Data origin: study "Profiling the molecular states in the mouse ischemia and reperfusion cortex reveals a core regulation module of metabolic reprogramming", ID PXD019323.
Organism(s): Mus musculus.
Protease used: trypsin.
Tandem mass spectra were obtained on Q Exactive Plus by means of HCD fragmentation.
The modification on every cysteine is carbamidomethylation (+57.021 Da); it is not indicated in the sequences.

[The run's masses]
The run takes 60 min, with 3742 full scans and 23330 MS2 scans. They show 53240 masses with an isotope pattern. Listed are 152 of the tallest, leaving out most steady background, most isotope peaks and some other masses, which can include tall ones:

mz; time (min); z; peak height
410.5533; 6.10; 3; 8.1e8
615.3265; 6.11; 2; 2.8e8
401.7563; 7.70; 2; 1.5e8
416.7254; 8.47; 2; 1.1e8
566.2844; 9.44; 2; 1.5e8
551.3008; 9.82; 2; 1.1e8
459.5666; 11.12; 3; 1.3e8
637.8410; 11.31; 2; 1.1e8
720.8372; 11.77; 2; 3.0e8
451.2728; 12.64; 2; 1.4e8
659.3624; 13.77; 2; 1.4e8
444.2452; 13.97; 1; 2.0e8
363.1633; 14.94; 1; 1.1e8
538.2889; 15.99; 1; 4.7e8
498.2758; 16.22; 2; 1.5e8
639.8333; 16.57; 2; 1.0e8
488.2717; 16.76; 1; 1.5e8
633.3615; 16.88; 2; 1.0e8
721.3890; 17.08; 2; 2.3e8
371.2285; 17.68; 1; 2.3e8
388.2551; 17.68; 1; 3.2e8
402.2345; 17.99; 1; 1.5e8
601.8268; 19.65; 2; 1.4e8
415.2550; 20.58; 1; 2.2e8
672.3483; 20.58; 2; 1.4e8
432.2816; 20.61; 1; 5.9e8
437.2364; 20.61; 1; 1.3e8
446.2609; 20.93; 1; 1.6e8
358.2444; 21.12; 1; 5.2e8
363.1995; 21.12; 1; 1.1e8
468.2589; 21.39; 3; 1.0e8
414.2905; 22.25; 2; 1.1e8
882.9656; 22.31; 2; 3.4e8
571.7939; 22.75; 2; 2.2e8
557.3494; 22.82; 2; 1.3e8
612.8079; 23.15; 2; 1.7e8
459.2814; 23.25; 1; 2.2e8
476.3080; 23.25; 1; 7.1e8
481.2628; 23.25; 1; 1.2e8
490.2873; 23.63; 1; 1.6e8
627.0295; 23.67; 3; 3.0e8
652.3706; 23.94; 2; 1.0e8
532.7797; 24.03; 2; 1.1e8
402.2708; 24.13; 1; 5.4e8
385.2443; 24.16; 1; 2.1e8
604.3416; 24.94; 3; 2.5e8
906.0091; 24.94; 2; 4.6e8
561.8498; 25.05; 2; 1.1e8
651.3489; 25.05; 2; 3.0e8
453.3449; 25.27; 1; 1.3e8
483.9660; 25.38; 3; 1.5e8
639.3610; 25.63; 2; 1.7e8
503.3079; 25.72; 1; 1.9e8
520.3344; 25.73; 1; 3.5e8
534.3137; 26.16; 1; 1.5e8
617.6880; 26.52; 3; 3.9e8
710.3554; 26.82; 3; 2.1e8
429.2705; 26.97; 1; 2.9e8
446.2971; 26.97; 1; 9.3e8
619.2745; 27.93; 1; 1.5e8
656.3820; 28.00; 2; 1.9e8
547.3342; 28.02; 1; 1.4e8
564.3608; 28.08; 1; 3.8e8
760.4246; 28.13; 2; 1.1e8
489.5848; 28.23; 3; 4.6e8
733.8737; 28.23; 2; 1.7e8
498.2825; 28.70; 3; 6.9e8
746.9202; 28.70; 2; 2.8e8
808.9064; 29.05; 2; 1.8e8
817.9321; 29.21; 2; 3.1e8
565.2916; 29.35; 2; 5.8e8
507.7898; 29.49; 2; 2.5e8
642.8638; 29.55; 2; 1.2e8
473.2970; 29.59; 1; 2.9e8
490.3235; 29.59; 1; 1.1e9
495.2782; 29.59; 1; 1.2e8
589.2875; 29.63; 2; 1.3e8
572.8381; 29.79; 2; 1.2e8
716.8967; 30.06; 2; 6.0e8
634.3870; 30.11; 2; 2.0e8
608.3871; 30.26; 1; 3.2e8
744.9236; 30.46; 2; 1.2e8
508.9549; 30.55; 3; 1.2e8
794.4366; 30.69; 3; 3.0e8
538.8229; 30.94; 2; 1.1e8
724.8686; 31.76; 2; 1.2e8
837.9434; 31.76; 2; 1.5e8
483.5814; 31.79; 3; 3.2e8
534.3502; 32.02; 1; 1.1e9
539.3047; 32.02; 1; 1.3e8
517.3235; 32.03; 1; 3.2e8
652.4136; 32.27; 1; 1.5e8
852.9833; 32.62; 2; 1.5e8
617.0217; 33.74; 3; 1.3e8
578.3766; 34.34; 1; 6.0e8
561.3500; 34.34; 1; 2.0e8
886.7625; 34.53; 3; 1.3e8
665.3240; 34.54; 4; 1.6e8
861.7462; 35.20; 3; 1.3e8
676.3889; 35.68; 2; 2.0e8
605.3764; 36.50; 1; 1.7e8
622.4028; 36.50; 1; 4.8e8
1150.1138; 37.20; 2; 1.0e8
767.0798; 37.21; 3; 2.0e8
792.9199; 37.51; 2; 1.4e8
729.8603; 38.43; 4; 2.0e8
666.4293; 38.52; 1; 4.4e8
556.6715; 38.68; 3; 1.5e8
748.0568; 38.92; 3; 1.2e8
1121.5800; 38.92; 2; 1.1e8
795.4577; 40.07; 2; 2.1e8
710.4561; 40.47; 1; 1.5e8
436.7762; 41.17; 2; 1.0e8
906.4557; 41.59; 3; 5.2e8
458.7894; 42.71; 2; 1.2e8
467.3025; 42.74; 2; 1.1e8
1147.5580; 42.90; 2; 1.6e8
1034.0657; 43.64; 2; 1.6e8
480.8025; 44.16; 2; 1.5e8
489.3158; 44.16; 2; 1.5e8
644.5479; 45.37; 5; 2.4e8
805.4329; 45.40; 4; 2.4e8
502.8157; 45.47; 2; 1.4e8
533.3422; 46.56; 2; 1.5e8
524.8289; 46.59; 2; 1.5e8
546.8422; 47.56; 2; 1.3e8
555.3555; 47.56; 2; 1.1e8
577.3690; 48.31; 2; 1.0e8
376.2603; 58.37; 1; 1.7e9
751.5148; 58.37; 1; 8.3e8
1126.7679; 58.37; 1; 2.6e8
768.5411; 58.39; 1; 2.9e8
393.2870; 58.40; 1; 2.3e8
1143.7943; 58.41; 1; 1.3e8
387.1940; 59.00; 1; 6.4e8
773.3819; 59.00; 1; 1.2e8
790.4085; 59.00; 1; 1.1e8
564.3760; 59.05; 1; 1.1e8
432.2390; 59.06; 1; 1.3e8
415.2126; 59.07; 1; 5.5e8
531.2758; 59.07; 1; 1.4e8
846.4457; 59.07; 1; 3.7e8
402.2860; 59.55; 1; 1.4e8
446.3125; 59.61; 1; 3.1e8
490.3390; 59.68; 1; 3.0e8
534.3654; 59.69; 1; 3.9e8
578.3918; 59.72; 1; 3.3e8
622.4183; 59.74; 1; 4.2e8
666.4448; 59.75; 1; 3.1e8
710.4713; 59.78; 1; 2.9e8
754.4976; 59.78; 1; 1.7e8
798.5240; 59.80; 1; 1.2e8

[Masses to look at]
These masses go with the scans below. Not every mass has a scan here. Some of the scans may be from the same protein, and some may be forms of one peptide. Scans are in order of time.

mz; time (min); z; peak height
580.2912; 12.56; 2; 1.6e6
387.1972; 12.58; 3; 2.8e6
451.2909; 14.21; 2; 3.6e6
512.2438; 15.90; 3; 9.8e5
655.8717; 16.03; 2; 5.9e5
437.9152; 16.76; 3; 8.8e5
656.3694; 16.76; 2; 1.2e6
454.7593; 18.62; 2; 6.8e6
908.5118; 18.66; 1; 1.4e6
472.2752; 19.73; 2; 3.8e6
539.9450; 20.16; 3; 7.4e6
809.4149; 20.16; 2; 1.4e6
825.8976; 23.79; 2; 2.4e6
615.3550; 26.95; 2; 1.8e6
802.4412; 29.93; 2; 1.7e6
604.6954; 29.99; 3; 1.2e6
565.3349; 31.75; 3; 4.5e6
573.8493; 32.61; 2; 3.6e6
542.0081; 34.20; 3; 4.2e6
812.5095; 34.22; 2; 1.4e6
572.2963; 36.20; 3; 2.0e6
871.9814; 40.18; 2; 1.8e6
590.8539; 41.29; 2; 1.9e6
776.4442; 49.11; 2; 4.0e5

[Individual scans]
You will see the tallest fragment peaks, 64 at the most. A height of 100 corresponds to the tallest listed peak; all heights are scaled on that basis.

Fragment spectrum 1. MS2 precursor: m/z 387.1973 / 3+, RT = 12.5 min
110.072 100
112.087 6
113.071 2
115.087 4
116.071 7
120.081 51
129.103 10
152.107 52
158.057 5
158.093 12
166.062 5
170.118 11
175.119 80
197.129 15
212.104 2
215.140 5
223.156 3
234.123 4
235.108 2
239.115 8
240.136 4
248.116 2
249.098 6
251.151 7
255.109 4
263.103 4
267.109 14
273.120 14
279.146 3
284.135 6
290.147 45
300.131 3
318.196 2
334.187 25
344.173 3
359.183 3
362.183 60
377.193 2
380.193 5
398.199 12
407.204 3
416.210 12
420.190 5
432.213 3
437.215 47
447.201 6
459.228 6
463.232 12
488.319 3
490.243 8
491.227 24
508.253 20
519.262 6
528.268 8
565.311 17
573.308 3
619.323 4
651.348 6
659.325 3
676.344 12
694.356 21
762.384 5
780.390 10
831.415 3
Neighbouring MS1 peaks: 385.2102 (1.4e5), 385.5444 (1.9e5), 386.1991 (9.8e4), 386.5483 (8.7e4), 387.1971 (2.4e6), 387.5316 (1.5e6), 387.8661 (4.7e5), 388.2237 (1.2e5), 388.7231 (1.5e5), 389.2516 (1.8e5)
Possible peptides: {"ELHEK(hib)FDR": 0.90}
Fragment ions: 175.119 (y1); 290.147 (y2); 437.215 (y3); 651.348 (y4); 780.390 (y5); 459.228 (y6++); 380.193 (b3); 158.093 (y1-NH3); 273.120 (y2-NH3); 420.190 (y3-NH3); 762.384 (y5-H2O); 491.227 (b4-H2O); 215.140 (a2); 223.156 (internal LH-CO); 235.108 (internal FD-CO); 239.115 (internal HE-CO); 249.098 (internal HE-H2O); 251.151 (internal LH); 263.103 (internal FD); 267.109 (internal HE); 110.072 (immonium H); 112.087 (immonium R-NH3); 120.081 (immonium F)

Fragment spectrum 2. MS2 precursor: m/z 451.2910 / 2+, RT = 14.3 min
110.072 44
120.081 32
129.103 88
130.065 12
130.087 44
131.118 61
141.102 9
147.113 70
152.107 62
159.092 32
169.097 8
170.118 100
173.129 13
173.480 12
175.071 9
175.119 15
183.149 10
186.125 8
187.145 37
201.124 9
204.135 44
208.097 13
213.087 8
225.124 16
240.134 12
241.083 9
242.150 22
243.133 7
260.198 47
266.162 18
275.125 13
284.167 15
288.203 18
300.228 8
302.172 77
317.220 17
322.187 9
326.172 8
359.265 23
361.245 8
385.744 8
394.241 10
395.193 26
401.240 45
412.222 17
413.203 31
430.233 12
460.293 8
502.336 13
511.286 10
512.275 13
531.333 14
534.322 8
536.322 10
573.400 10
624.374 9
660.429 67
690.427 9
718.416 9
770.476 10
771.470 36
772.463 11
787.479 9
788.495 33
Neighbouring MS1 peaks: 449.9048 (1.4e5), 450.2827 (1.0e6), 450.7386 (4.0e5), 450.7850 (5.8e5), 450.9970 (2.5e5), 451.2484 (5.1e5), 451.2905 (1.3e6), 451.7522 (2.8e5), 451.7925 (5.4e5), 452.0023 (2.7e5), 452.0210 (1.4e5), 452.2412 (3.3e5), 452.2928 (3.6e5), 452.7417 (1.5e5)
Possible peptides: {"LQSK(hib)VLK": 0.90}
Fragment ions: 147.113 (y1); 260.198 (y2); 359.265 (y3); 573.400 (y4); 660.429 (y5); 788.495 (y6); 242.150 (b2); 129.103 (y1-H2O); 130.087 (y1-NH3); 770.476 (y6-H2O); 771.470 (y6-NH3); 385.744 (y6-H2O++); 225.124 (b2-NH3); 624.374 (b5-H2O); 401.240 (internal SK(hib)V); 412.222 (internal QSK(hib)-H2O); 430.233 (internal QSK(hib))

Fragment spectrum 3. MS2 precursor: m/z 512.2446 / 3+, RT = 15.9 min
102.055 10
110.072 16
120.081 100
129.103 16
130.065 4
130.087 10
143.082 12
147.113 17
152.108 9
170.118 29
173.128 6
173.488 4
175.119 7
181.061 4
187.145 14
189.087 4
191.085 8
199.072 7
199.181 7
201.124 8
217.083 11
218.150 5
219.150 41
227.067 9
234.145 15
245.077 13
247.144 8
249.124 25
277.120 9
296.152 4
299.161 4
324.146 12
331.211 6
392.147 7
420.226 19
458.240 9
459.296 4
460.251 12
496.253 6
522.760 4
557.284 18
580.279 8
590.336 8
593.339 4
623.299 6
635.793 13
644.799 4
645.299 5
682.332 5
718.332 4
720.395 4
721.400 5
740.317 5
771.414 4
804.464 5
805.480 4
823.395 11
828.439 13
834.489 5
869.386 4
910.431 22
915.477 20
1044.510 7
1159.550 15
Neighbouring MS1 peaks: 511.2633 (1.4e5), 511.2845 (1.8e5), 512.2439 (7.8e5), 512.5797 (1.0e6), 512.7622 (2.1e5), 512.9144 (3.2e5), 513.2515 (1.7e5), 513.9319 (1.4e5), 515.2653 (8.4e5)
Possible peptides: {"VFEDESGK(hib)HWSK": 0.90}
Fragment ions: 147.113 (y1); 234.145 (y2); 420.226 (y3); 557.284 (y4); 771.414 (y5); 828.439 (y6); 915.477 (y7); 458.240 (y7++); 1044.510 (y8); 522.760 (y8++); 1159.550 (y9); 580.279 (y9++); 644.799 (y10++); 718.332 (y11++); 247.144 (b2); 129.103 (y1-H2O); 130.087 (y1-NH3); 635.793 (y10-H2O++); 219.150 (a2); 189.087 (internal ES-CO); 199.072 (internal ES-H2O); 217.083 (internal ES); 227.067 (internal ED-H2O); 245.077 (internal ED); 249.124 (internal FE-CO); 277.120 (internal FE); 296.152 (internal HW-CO); 324.146 (internal HW); 392.147 (internal FED); 496.253 (internal SGK(hib)H); 102.055 (immonium E); 110.072 (immonium H); 120.081 (immonium F); 645.299 (y10++ iso1)

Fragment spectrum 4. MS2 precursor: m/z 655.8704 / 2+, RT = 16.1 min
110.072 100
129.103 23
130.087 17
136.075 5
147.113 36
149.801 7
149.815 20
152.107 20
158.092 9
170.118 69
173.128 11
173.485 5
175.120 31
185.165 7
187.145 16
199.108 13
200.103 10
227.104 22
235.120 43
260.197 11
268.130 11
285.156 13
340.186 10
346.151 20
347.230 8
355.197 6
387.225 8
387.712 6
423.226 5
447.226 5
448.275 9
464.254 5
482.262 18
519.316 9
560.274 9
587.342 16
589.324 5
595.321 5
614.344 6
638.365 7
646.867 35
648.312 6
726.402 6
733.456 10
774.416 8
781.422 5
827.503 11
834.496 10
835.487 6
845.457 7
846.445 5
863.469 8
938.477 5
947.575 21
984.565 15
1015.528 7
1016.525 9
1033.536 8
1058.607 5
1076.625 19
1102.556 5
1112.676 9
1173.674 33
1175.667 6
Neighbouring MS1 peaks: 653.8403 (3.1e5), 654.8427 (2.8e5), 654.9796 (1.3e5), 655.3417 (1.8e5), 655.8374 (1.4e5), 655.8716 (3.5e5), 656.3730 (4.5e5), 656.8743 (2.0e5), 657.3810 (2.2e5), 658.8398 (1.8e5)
Possible peptides: {"HPELTK(hib)ATSLK": 0.90}
Fragment ions: 147.113 (y1); 260.197 (y2); 347.230 (y3); 448.275 (y4); 519.316 (y5); 733.456 (y6); 834.496 (y7); 947.575 (y8); 1076.625 (y9); 1173.674 (y10); 587.342 (y10++); 235.120 (b2); 863.469 (b7); 129.103 (y1-H2O); 130.087 (y1-NH3); 1058.607 (y9-H2O); 346.151 (b3-H2O); 774.416 (b6-H2O); 387.712 (b6-H2O++); 845.457 (b7-H2O); 846.445 (b7-NH3); 423.226 (b7-H2O++); 1033.536 (b9-H2O); 646.867 (prec-H2O++); 199.108 (internal PE-CO); 227.104 (internal PE); 340.186 (internal PEL); 387.225 (internal TK(hib)A); 726.402 (internal PELTK(hib)A); 110.072 (immonium H)

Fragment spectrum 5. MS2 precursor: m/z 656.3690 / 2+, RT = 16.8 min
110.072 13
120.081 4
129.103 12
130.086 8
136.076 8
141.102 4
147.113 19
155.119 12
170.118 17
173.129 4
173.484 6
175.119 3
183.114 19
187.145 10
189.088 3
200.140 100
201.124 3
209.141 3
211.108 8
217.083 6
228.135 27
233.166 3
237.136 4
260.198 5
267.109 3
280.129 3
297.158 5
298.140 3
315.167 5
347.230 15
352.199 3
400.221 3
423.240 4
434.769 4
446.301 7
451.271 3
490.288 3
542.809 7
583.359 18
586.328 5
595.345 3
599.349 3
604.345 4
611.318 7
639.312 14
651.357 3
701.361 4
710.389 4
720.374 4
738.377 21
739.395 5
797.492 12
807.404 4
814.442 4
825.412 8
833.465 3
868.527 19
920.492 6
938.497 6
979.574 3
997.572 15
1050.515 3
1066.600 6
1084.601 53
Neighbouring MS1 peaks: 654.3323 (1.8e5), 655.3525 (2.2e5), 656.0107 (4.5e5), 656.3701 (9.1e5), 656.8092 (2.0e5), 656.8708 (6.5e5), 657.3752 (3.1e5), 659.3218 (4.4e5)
Possible peptides: {"NLSEAK(hib)HVSLK": 0.90}
Fragment ions: 147.113 (y1); 260.198 (y2); 347.230 (y3); 446.301 (y4); 583.359 (y5); 797.492 (y6); 868.527 (y7); 434.769 (y7++); 997.572 (y8); 1084.601 (y9); 542.809 (y9++); 599.349 (y10++); 228.135 (b2); 315.167 (b3); 129.103 (y1-H2O); 130.086 (y1-NH3); 490.288 (y8-H2O++); 1066.600 (y9-H2O); 211.108 (b2-NH3); 297.158 (b3-H2O); 298.140 (b3-NH3); 200.140 (a2); 173.129 (internal LS-CO); 183.114 (internal LS-H2O); 189.088 (internal SE-CO); 201.124 (internal LS); 209.141 (internal HV-CO); 217.083 (internal SE); 237.136 (internal HV); 352.199 (internal K(hib)H); 423.240 (internal AK(hib)H); 451.271 (internal K(hib)HV); 110.072 (immonium H)

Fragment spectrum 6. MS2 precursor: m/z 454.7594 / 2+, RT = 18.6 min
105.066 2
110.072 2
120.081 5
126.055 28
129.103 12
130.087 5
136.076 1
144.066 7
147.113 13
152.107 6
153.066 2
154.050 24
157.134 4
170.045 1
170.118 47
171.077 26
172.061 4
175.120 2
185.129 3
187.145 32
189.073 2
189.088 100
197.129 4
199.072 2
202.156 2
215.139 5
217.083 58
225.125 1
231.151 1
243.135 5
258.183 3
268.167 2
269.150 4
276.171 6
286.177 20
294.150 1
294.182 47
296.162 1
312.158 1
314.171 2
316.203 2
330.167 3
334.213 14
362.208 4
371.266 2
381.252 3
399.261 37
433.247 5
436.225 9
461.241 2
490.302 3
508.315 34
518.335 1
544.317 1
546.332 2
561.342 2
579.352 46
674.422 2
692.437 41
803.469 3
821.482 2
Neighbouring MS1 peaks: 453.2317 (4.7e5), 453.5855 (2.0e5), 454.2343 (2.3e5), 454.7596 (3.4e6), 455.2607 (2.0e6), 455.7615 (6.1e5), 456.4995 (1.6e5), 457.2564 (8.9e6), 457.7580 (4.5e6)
Possible peptides: {"SELAK(hib)FK": 0.90}
Fragment ions: 147.113 (y1); 294.182 (y2); 508.315 (y3); 579.352 (y4); 692.437 (y5); 821.482 (y6); 217.083 (b2); 330.167 (b3); 129.103 (y1-H2O); 130.087 (y1-NH3); 276.171 (y2-H2O); 490.302 (y3-H2O); 561.342 (y4-H2O); 803.469 (y6-H2O); 199.072 (b2-H2O); 312.158 (b3-H2O); 189.088 (a2); 157.134 (internal LA-CO); 185.129 (internal LA); 215.139 (internal EL-CO); 225.125 (internal EL-H2O); 243.135 (internal EL); 258.183 (internal AK(hib)-CO); 286.177 (internal AK(hib)); 296.162 (internal ELA-H2O); 314.171 (internal ELA); 334.213 (internal K(hib)F-CO); 362.208 (internal K(hib)F); 399.261 (internal LAK(hib)); 433.247 (internal AK(hib)F); 546.332 (internal LAK(hib)F); 120.081 (immonium F)

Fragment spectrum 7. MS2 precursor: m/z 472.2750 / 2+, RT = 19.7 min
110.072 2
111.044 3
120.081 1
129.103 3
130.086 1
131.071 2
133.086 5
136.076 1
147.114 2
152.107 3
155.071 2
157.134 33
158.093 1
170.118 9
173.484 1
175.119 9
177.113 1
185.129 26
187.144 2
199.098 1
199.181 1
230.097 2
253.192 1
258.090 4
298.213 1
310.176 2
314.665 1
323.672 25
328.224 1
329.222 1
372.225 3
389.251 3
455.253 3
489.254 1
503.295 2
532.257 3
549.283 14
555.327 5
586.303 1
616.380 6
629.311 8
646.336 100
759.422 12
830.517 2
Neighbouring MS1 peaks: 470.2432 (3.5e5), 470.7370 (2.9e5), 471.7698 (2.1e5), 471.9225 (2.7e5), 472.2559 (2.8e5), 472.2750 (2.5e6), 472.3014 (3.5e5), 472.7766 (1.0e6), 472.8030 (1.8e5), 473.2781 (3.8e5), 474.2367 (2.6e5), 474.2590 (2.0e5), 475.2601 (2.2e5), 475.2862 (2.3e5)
Possible peptides: {"ALIPCK(hib)R": 0.90}
Fragment ions: 175.119 (y1); 389.251 (y2); 549.283 (y3); 646.336 (y4); 323.672 (y4++); 759.422 (y5); 185.129 (b2); 298.213 (b3); 158.093 (y1-NH3); 372.225 (y2-NH3); 532.257 (y3-NH3); 629.311 (y4-NH3); 157.134 (a2); 230.097 (internal PC-CO); 258.090 (internal PC)

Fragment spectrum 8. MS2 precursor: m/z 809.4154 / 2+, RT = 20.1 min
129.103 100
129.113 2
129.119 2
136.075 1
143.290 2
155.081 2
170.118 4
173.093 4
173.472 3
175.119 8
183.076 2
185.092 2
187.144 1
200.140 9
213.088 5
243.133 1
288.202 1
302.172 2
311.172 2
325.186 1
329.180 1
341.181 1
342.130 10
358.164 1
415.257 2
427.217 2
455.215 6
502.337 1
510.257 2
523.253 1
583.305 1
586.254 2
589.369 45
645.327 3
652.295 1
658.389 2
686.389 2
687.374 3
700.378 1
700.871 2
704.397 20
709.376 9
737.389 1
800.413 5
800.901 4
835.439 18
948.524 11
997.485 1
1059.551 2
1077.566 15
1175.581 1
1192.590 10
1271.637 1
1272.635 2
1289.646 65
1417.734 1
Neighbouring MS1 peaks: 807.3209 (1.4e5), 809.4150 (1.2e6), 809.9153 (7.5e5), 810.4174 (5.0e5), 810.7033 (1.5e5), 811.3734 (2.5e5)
Possible peptides: {"EAKPDELMDSK(hib)LR": 0.90}
Fragment ions: 175.119 (y1); 288.202 (y2); 502.337 (y3); 589.369 (y4); 704.397 (y5); 835.439 (y6); 948.524 (y7); 1077.566 (y8); 1192.590 (y9); 1289.646 (y10); 645.327 (y10++); 1417.734 (y11); 709.376 (y11++); 329.180 (b3); 686.389 (y5-H2O); 687.374 (y5-NH3); 1059.551 (y8-H2O); 1271.637 (y10-H2O); 183.076 (b2-H2O); 311.172 (b3-H2O); 523.253 (b5-H2O); 652.295 (b6-H2O); 173.093 (a2); 800.413 (prec-H2O++); 800.901 (prec-NH3++); 185.092 (internal PD-CO); 200.140 (internal AK); 213.088 (internal PD); 243.133 (internal EL); 302.172 (internal SK(hib)); 341.181 (internal KPD); 342.130 (internal PDE); 358.164 (internal DEL); 415.257 (internal SK(hib)L); 455.215 (internal PDEL); 586.254 (internal PDELM); 129.113 (immonium R)

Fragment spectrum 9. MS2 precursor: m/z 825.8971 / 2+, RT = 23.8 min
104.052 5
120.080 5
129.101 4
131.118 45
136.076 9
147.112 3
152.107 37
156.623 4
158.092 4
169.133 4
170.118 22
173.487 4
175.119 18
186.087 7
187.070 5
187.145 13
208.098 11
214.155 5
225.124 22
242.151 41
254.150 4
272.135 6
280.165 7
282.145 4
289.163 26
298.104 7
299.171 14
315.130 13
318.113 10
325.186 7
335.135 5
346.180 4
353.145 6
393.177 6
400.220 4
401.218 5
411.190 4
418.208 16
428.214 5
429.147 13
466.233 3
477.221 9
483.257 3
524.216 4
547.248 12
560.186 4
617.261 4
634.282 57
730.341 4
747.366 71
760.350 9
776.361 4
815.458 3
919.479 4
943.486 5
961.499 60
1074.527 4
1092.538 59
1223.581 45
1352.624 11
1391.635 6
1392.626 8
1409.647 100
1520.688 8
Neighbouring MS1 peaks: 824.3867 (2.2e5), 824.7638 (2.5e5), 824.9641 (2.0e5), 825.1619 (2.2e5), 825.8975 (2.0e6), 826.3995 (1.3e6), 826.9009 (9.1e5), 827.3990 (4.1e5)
Possible peptides: {"LQGEMMK(hib)LSEENR": 0.90}
Fragment ions: 175.119 (y1); 289.163 (y2); 418.208 (y3); 547.248 (y4); 634.282 (y5); 747.366 (y6); 961.499 (y7); 1092.538 (y8); 1223.581 (y9); 1352.624 (y10); 1409.647 (y11); 242.151 (b2); 299.171 (b3); 428.214 (b4); 158.092 (y1-NH3); 272.135 (y2-NH3); 617.261 (y5-NH3); 730.341 (y6-NH3); 943.486 (y7-H2O); 1074.527 (y8-H2O); 1391.635 (y11-H2O); 1392.626 (y11-NH3); 1520.688 (y12-NH3); 760.350 (y12-H2O++); 225.124 (b2-NH3); 282.145 (b3-NH3); 411.190 (b4-NH3); 214.155 (a2); 400.220 (a4); 186.087 (internal QG); 187.070 (internal GE); 315.130 (internal QGE); 318.113 (internal GEM); 346.180 (internal MK(hib)); 477.221 (internal MMK(hib)); 104.052 (immonium M)

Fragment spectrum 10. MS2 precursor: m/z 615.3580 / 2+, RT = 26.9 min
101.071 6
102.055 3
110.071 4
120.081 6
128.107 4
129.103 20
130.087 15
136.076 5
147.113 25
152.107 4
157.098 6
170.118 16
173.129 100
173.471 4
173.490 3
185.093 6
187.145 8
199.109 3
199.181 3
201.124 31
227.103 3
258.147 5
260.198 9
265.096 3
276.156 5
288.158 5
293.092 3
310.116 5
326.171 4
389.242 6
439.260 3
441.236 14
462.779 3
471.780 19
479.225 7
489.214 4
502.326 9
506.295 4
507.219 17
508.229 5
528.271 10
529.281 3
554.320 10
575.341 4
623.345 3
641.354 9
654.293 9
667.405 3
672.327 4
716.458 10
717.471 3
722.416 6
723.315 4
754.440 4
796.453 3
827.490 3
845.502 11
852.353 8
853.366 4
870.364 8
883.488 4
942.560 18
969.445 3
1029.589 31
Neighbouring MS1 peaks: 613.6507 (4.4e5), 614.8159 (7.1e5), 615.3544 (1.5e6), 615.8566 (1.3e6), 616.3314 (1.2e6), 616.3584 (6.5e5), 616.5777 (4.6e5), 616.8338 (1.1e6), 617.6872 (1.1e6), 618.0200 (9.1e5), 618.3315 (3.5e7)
Possible peptides: {"TVSPEK(hib)LLEK": 0.90}
Fragment ions: 147.113 (y1); 276.156 (y2); 389.242 (y3); 502.326 (y4); 716.458 (y5); 845.502 (y6); 942.560 (y7); 471.780 (y7++); 1029.589 (y8); 201.124 (b2); 288.158 (b3); 129.103 (y1-H2O); 130.087 (y1-NH3); 258.147 (y2-H2O); 827.490 (y6-H2O); 462.779 (y7-H2O++); 506.295 (y8-H2O++); 173.129 (a2); 157.098 (internal SP-CO); 185.093 (internal SP); 199.109 (internal PE-CO); 227.103 (internal PE); 441.236 (internal PEK(hib)); 528.271 (internal SPEK(hib)); 554.320 (internal PEK(hib)L); 667.405 (internal PEK(hib)LL); 796.453 (internal PEK(hib)LLE); 102.055 (immonium E)

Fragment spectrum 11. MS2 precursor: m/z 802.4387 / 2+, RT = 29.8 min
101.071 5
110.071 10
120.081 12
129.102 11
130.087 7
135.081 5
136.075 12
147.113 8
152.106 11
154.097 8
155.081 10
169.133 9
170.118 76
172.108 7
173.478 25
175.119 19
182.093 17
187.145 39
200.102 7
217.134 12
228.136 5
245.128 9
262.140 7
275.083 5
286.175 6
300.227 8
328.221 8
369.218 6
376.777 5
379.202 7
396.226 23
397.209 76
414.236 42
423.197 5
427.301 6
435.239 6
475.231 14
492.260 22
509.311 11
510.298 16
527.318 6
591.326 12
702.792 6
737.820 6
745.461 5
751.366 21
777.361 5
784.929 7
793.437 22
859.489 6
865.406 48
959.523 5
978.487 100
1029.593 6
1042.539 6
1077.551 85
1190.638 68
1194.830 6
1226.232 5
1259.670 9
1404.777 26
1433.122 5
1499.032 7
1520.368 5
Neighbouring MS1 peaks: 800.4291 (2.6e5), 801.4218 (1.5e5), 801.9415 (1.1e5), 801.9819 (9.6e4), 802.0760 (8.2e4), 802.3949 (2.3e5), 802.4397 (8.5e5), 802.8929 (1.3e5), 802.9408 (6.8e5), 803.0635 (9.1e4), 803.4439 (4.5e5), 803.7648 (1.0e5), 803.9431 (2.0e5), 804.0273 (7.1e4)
Possible peptides: {"QAK(hib)LVLNCVGPYR": 0.90}
Fragment ions: 175.119 (y1); 435.239 (y3); 492.260 (y4); 591.326 (y5); 751.366 (y6); 865.406 (y7); 978.487 (y8); 1077.551 (y9); 1190.638 (y10); 1404.777 (y11); 200.102 (b2); 414.236 (b3); 527.318 (b4); 475.231 (y4-NH3); 182.093 (b2-H2O); 396.226 (b3-H2O); 397.209 (b3-NH3); 509.311 (b4-H2O); 510.298 (b4-NH3); 101.071 (a1); 172.108 (a2); 793.437 (prec-H2O++); 155.081 (internal GP); 228.136 (internal LN); 275.083 (internal NC); 286.175 (internal AK(hib)); 300.227 (internal K(hib)L-CO); 328.221 (internal K(hib)L); 136.075 (immonium Y)

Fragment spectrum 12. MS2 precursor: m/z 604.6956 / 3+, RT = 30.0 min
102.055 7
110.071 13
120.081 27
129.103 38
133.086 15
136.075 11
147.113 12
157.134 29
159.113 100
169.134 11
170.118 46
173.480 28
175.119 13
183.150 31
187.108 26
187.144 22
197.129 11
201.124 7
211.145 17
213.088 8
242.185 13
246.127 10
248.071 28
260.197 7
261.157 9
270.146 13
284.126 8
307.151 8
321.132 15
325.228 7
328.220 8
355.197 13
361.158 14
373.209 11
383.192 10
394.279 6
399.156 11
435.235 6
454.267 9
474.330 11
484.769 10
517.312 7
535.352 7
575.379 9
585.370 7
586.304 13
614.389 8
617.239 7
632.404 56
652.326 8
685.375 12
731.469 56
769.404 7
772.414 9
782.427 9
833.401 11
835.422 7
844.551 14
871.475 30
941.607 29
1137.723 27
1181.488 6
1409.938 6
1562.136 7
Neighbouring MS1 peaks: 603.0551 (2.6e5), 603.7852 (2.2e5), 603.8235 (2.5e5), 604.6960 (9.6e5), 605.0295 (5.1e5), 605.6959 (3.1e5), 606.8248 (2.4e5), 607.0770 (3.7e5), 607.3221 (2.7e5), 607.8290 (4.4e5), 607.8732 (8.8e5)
Possible peptides: {"SVSCLKPVPIVGTK(hib)LK": 0.90}
Fragment ions: 147.113 (y1); 260.197 (y2); 474.330 (y3); 575.379 (y4); 632.404 (y5); 731.469 (y6); 844.551 (y7); 941.607 (y8); 1137.723 (y10); 187.108 (b2); 772.414 (b7); 871.475 (b8); 484.769 (b9++); 129.103 (y1-H2O); 242.185 (y2-H2O); 614.389 (y5-H2O); 159.113 (a2); 355.197 (internal GTK(hib)-H2O); 361.158 (internal SCL); 373.209 (internal GTK(hib))

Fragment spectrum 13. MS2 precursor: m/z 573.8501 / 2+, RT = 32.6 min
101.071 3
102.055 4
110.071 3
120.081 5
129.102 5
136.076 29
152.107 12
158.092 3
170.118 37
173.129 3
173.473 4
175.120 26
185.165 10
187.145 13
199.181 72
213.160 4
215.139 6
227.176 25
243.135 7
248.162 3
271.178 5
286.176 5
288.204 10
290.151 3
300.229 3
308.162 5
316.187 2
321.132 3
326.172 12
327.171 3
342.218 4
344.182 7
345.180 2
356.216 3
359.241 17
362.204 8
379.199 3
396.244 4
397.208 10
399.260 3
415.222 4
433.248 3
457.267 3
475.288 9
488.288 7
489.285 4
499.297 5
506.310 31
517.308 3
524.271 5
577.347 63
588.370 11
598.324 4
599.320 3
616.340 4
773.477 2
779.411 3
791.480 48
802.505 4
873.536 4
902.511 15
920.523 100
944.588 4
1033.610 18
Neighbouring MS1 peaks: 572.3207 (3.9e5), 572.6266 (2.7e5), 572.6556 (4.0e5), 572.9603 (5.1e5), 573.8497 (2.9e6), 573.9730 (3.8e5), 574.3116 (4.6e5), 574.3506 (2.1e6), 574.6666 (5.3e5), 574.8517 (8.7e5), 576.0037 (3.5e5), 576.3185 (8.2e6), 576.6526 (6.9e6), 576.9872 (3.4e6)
Possible peptides: {"LLEK(hib)AFAIR": 0.90}
Fragment ions: 175.120 (y1); 288.204 (y2); 359.241 (y3); 506.310 (y4); 577.347 (y5); 791.480 (y6); 396.244 (y6++); 920.523 (y7); 1033.610 (y8); 517.308 (y8++); 227.176 (b2); 356.216 (b3); 158.092 (y1-NH3); 271.178 (y2-NH3); 342.218 (y3-NH3); 489.285 (y4-NH3); 902.511 (y7-H2O); 199.181 (a2); 215.139 (internal LE-CO); 243.135 (internal LE); 286.176 (internal K(hib)A); 290.151 (internal AFA); 316.187 (internal EK(hib)-CO); 326.172 (internal EK(hib)-H2O); 344.182 (internal EK(hib)); 397.208 (internal EK(hib)A-H2O); 415.222 (internal EK(hib)A); 433.248 (internal K(hib)AF); 457.267 (internal LEK(hib)); 102.055 (immonium E); 120.081 (immonium F)

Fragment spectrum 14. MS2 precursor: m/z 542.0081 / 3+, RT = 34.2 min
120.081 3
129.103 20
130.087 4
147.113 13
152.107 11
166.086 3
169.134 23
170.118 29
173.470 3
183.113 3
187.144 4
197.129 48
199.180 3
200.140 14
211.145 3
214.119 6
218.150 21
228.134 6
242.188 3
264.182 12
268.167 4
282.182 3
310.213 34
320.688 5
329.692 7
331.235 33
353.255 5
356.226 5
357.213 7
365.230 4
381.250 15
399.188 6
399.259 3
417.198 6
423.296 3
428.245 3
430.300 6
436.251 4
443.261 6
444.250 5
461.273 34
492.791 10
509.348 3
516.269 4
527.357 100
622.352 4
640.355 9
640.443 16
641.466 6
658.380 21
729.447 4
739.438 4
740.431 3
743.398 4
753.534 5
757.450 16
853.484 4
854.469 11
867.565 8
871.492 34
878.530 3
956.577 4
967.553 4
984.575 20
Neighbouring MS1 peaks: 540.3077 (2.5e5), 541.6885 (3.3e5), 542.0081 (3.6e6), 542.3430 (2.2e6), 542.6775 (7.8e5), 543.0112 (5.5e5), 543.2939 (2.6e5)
Possible peptides: {"KLDSK(hib)VNIIPVIAK": 0.90}
Fragment ions: 147.113 (y1); 218.150 (y2); 331.235 (y3); 430.300 (y4); 527.357 (y5); 264.182 (y5++); 640.443 (y6); 753.534 (y7); 867.565 (y8); 242.188 (b2); 357.213 (b3); 444.250 (b4); 658.380 (b5); 329.692 (b5++); 757.450 (b6); 871.492 (b7); 436.251 (b7++); 984.575 (b8); 492.791 (b8++); 129.103 (y1-H2O); 130.087 (y1-NH3); 200.140 (y2-H2O); 320.688 (b5-H2O++); 740.431 (b6-NH3); 853.484 (b7-H2O); 854.469 (b7-NH3); 967.553 (b8-NH3); 956.577 (a8); 169.134 (internal PV-CO); 197.129 (internal PV); 211.145 (internal IP); 214.119 (internal VN); 228.134 (internal NI); 310.213 (internal IPV); 381.250 (internal PVIA); 399.188 (internal DSK(hib)-H2O); 417.198 (internal DSK(hib)); 423.296 (internal IIPV); 516.269 (internal DSK(hib)V)

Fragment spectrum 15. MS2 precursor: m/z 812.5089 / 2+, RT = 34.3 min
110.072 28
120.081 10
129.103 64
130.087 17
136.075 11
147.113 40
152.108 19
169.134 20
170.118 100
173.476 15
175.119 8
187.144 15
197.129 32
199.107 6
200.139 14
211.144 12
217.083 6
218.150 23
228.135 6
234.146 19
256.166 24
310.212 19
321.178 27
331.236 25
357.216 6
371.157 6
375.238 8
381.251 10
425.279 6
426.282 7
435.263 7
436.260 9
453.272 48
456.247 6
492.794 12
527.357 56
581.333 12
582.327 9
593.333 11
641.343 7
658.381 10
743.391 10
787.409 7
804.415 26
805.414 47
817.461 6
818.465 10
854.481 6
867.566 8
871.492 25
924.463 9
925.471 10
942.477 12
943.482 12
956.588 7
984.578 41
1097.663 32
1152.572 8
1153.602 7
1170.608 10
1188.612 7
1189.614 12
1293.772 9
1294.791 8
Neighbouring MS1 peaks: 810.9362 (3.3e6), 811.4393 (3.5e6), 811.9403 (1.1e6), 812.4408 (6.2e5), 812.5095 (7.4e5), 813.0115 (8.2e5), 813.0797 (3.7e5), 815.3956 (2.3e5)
Same neutral mass as scan 14, at another charge and at about the same time. Recurring here: that scan's b7, b8, b8++, y1, y2, y3, y5 and y8.
Possible peptides: {"KLDSK(hib)VNIIPVIAK": 0.90}
Fragment ions: 147.113 (y1); 218.150 (y2); 331.236 (y3); 527.357 (y5); 867.566 (y8); 357.216 (b3); 658.381 (b5); 871.492 (b7); 984.578 (b8); 492.794 (b8++); 1097.663 (b9); 1293.772 (b11); 129.103 (y1-H2O); 130.087 (y1-NH3); 200.139 (y2-H2O); 956.588 (a8); 310.212 (internal IPV); 381.251 (internal PVIA)

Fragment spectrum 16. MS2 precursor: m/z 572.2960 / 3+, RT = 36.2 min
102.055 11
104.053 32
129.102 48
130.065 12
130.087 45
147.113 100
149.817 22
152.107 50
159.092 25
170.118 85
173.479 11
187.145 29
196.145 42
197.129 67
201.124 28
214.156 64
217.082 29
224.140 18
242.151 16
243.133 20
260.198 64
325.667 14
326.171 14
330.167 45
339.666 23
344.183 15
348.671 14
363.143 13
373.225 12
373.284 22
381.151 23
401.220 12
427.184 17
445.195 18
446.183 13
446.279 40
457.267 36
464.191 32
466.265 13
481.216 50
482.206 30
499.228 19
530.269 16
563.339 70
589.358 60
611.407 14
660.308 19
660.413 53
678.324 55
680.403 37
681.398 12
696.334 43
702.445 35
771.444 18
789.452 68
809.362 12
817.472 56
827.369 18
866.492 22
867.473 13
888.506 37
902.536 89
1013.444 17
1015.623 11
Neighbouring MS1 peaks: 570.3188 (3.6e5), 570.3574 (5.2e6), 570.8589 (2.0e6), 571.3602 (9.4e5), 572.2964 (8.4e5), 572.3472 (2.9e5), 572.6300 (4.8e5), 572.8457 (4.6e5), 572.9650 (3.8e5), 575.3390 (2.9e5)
Possible peptides: {"ENHTK(hib)MADLSELLK": 0.90}
Fragment ions: 147.113 (y1); 260.198 (y2); 373.284 (y3); 187.145 (y3++); 589.358 (y5); 702.445 (y6); 817.472 (y7); 888.506 (y8); 381.151 (b3); 482.206 (b4); 696.334 (b5); 348.671 (b5++); 827.369 (b6); 1013.444 (b8); 129.102 (y1-H2O); 130.087 (y1-NH3); 363.143 (b3-H2O); 464.191 (b4-H2O); 678.324 (b5-H2O); 339.666 (b5-H2O++); 809.362 (b6-H2O); 102.055 (a1); 330.167 (internal LSE); 445.195 (internal DLSE); 104.053 (immonium M)

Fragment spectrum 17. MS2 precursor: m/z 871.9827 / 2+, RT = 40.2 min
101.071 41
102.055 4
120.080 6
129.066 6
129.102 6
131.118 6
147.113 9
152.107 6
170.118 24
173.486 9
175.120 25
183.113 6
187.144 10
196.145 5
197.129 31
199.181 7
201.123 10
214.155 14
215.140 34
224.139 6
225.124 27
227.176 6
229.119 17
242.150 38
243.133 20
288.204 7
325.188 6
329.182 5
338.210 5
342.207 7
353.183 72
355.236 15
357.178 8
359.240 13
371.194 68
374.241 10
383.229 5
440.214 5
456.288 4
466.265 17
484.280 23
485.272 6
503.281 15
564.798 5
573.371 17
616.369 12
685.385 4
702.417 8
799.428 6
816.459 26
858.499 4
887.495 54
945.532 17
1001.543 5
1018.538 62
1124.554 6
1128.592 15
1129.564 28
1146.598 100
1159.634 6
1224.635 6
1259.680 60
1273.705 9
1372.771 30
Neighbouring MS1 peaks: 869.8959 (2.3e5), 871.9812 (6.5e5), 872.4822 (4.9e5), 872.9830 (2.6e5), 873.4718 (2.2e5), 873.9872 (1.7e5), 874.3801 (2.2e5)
Possible peptides: {"EIQLLQMANEK(hib)ALR": 0.90}
Fragment ions: 175.120 (y1); 288.204 (y2); 359.240 (y3); 573.371 (y4); 702.417 (y5); 816.459 (y6); 887.495 (y7); 1018.538 (y8); 1146.598 (y9); 1259.680 (y10); 1372.771 (y11); 243.133 (b2); 371.194 (b3); 484.280 (b4); 685.385 (y5-NH3); 799.428 (y6-NH3); 1128.592 (y9-H2O); 1129.564 (y9-NH3); 564.798 (y9-H2O++); 225.124 (b2-H2O); 353.183 (b3-H2O); 466.265 (b4-H2O); 102.055 (a1); 215.140 (a2); 199.181 (internal LL-CO); 214.155 (internal IQ-CO); 227.176 (internal LL); 242.150 (internal IQ); 355.236 (internal IQL); 101.071 (immonium Q)

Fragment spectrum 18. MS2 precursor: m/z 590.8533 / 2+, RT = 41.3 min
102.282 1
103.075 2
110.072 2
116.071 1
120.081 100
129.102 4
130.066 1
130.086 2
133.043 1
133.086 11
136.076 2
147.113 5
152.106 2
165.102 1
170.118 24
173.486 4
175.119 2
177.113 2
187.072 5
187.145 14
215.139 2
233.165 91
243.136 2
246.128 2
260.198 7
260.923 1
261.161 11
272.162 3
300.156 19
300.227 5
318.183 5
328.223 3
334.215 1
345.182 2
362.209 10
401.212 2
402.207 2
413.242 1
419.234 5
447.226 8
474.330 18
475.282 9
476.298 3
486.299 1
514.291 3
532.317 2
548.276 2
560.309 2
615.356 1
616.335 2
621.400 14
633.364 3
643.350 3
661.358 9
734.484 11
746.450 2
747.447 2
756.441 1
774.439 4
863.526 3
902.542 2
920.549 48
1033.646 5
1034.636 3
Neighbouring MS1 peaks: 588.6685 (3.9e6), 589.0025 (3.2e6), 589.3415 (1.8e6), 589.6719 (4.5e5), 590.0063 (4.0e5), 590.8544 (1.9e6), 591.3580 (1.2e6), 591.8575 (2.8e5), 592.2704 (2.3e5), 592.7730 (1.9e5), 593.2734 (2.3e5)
Possible peptides: {"FIGELFK(hib)LK": 0.90}
Fragment ions: 147.113 (y1); 260.198 (y2); 474.330 (y3); 621.400 (y4); 734.484 (y5); 863.526 (y6); 920.549 (y7); 261.161 (b2); 318.183 (b3); 447.226 (b4); 560.309 (b5); 129.102 (y1-H2O); 130.086 (y1-NH3); 902.542 (y7-H2O); 233.165 (a2); 419.234 (a4); 532.317 (a5); 187.072 (internal GE); 215.139 (internal EL-CO); 243.136 (internal EL); 300.156 (internal IGE); 300.227 (internal K(hib)L-CO); 328.223 (internal K(hib)L); 334.215 (internal FK(hib)-CO); 362.209 (internal FK(hib)); 413.242 (internal IGEL); 120.081 (immonium F)

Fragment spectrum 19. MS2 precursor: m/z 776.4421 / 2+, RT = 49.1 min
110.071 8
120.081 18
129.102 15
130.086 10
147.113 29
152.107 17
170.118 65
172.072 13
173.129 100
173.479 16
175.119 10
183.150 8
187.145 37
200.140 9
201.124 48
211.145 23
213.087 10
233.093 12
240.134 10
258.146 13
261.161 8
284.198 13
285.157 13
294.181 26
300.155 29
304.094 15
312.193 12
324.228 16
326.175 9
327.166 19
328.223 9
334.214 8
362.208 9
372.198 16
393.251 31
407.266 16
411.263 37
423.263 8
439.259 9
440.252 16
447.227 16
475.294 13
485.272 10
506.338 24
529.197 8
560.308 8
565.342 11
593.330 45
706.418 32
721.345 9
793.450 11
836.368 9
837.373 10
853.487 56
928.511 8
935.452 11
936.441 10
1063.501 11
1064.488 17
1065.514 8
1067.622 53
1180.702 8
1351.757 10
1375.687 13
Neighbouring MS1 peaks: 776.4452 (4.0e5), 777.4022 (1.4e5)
Possible peptides: {"SLGNIK(hib)FIGELFK": 0.65, "SIGNIK(hib)FIGELFK": 0.25}
Mass alone cannot separate the I and L versions.
Fragment ions (first sequence): 147.113 (y1); 294.181 (y2); 407.266 (y3); 593.330 (y5); 706.418 (y6); 853.487 (y7); 1067.622 (y8); 1180.702 (y9); 1351.757 (y11); 201.124 (b2); 258.146 (b3); 485.272 (b5); 129.102 (y1-H2O); 130.086 (y1-NH3); 240.134 (b3-H2O); 173.129 (a2); 172.072 (internal GN); 261.161 (internal FI); 285.157 (internal LGN); 300.155 (internal IGE); 328.223 (internal IK(hib)); 334.214 (internal K(hib)F-CO); 362.208 (internal K(hib)F); 447.227 (internal FIGE); 475.294 (internal IK(hib)F); 120.081 (immonium F)

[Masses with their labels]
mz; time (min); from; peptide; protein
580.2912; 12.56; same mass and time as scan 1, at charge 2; ELHEK(hib)FDR; Septin6
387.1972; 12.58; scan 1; ELHEK(hib)FDR; Septin6
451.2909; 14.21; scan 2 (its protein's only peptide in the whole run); LQSK(hib)VLK; Etf1 (rests on one peptide)
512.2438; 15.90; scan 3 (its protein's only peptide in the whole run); VFEDESGK(hib)HWSK; Dtd1 (rests on one peptide)
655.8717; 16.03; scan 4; HPELTK(hib)ATSLK; Tbc1d24
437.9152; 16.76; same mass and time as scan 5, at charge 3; NLSEAK(hib)HVSLK; Snta1
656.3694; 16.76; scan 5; NLSEAK(hib)HVSLK; Snta1
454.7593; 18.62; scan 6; SELAK(hib)FK; Septin6
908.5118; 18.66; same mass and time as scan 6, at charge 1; SELAK(hib)FK; Septin6
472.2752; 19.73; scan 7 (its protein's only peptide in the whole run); ALIPCK(hib)R; Epdr1 (rests on one peptide)
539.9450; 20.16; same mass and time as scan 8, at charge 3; EAKPDELMDSK(hib)LR; Vapa
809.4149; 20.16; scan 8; EAKPDELMDSK(hib)LR; Vapa
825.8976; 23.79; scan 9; LQGEMMK(hib)LSEENR; Vapa
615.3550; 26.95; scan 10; TVSPEK(hib)LLEK; Tbc1d24
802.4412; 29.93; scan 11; QAK(hib)LVLNCVGPYR; Sccpdh
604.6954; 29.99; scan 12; SVSCLKPVPIVGTK(hib)LK; Sccpdh
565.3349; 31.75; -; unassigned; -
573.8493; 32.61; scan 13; LLEK(hib)AFAIR; Tbc1d24
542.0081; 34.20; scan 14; KLDSK(hib)VNIIPVIAK; Septin6
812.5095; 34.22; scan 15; KLDSK(hib)VNIIPVIAK; Septin6
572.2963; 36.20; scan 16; ENHTK(hib)MADLSELLK; Hmox2
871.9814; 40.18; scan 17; EIQLLQMANEK(hib)ALR; Tbc1d24
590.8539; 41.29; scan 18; FIGELFK(hib)LK; Eif4g1 (or a close relative)
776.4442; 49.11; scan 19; SLGNIK(hib)FIGELFK (I or L uncertain); Eif4g1 (or a close relative)

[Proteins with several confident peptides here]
- Scans 1, 6, 14 and 15: 3 peptides of Septin-6 (Septin6, Q9R1T4). These scans cover residues 172-185, 192-198 and 363-370 of its 434 residues.
- Scans 4, 10, 13 and 17: 4 peptides of TBC1 domain family member 24 (Tbc1d24, Q3UUG6). These scans cover residues 279-293, 299-312 and 449-459 of its 561 residues.
- Scans 8 and 9: 2 peptides of Vesicle-associated membrane protein-associated protein A (Vapa, Q9WV55). These scans cover residues 115-127 and 182-194 of its 249 residues.
- Scans 11 and 12: 2 peptides of Saccharopine dehydrogenase-like oxidoreductase (Sccpdh, Q8R127). These scans cover residues 91-103 and 215-230 of its 429 residues.
- Scans 18 and 19: 2 peptides of Eukaryotic translation initiation factor 4 gamma 1 (Eif4g1, Q6NZJ6). These scans cover residues 899-913 of its 1600 residues. Each could also come from a close relative.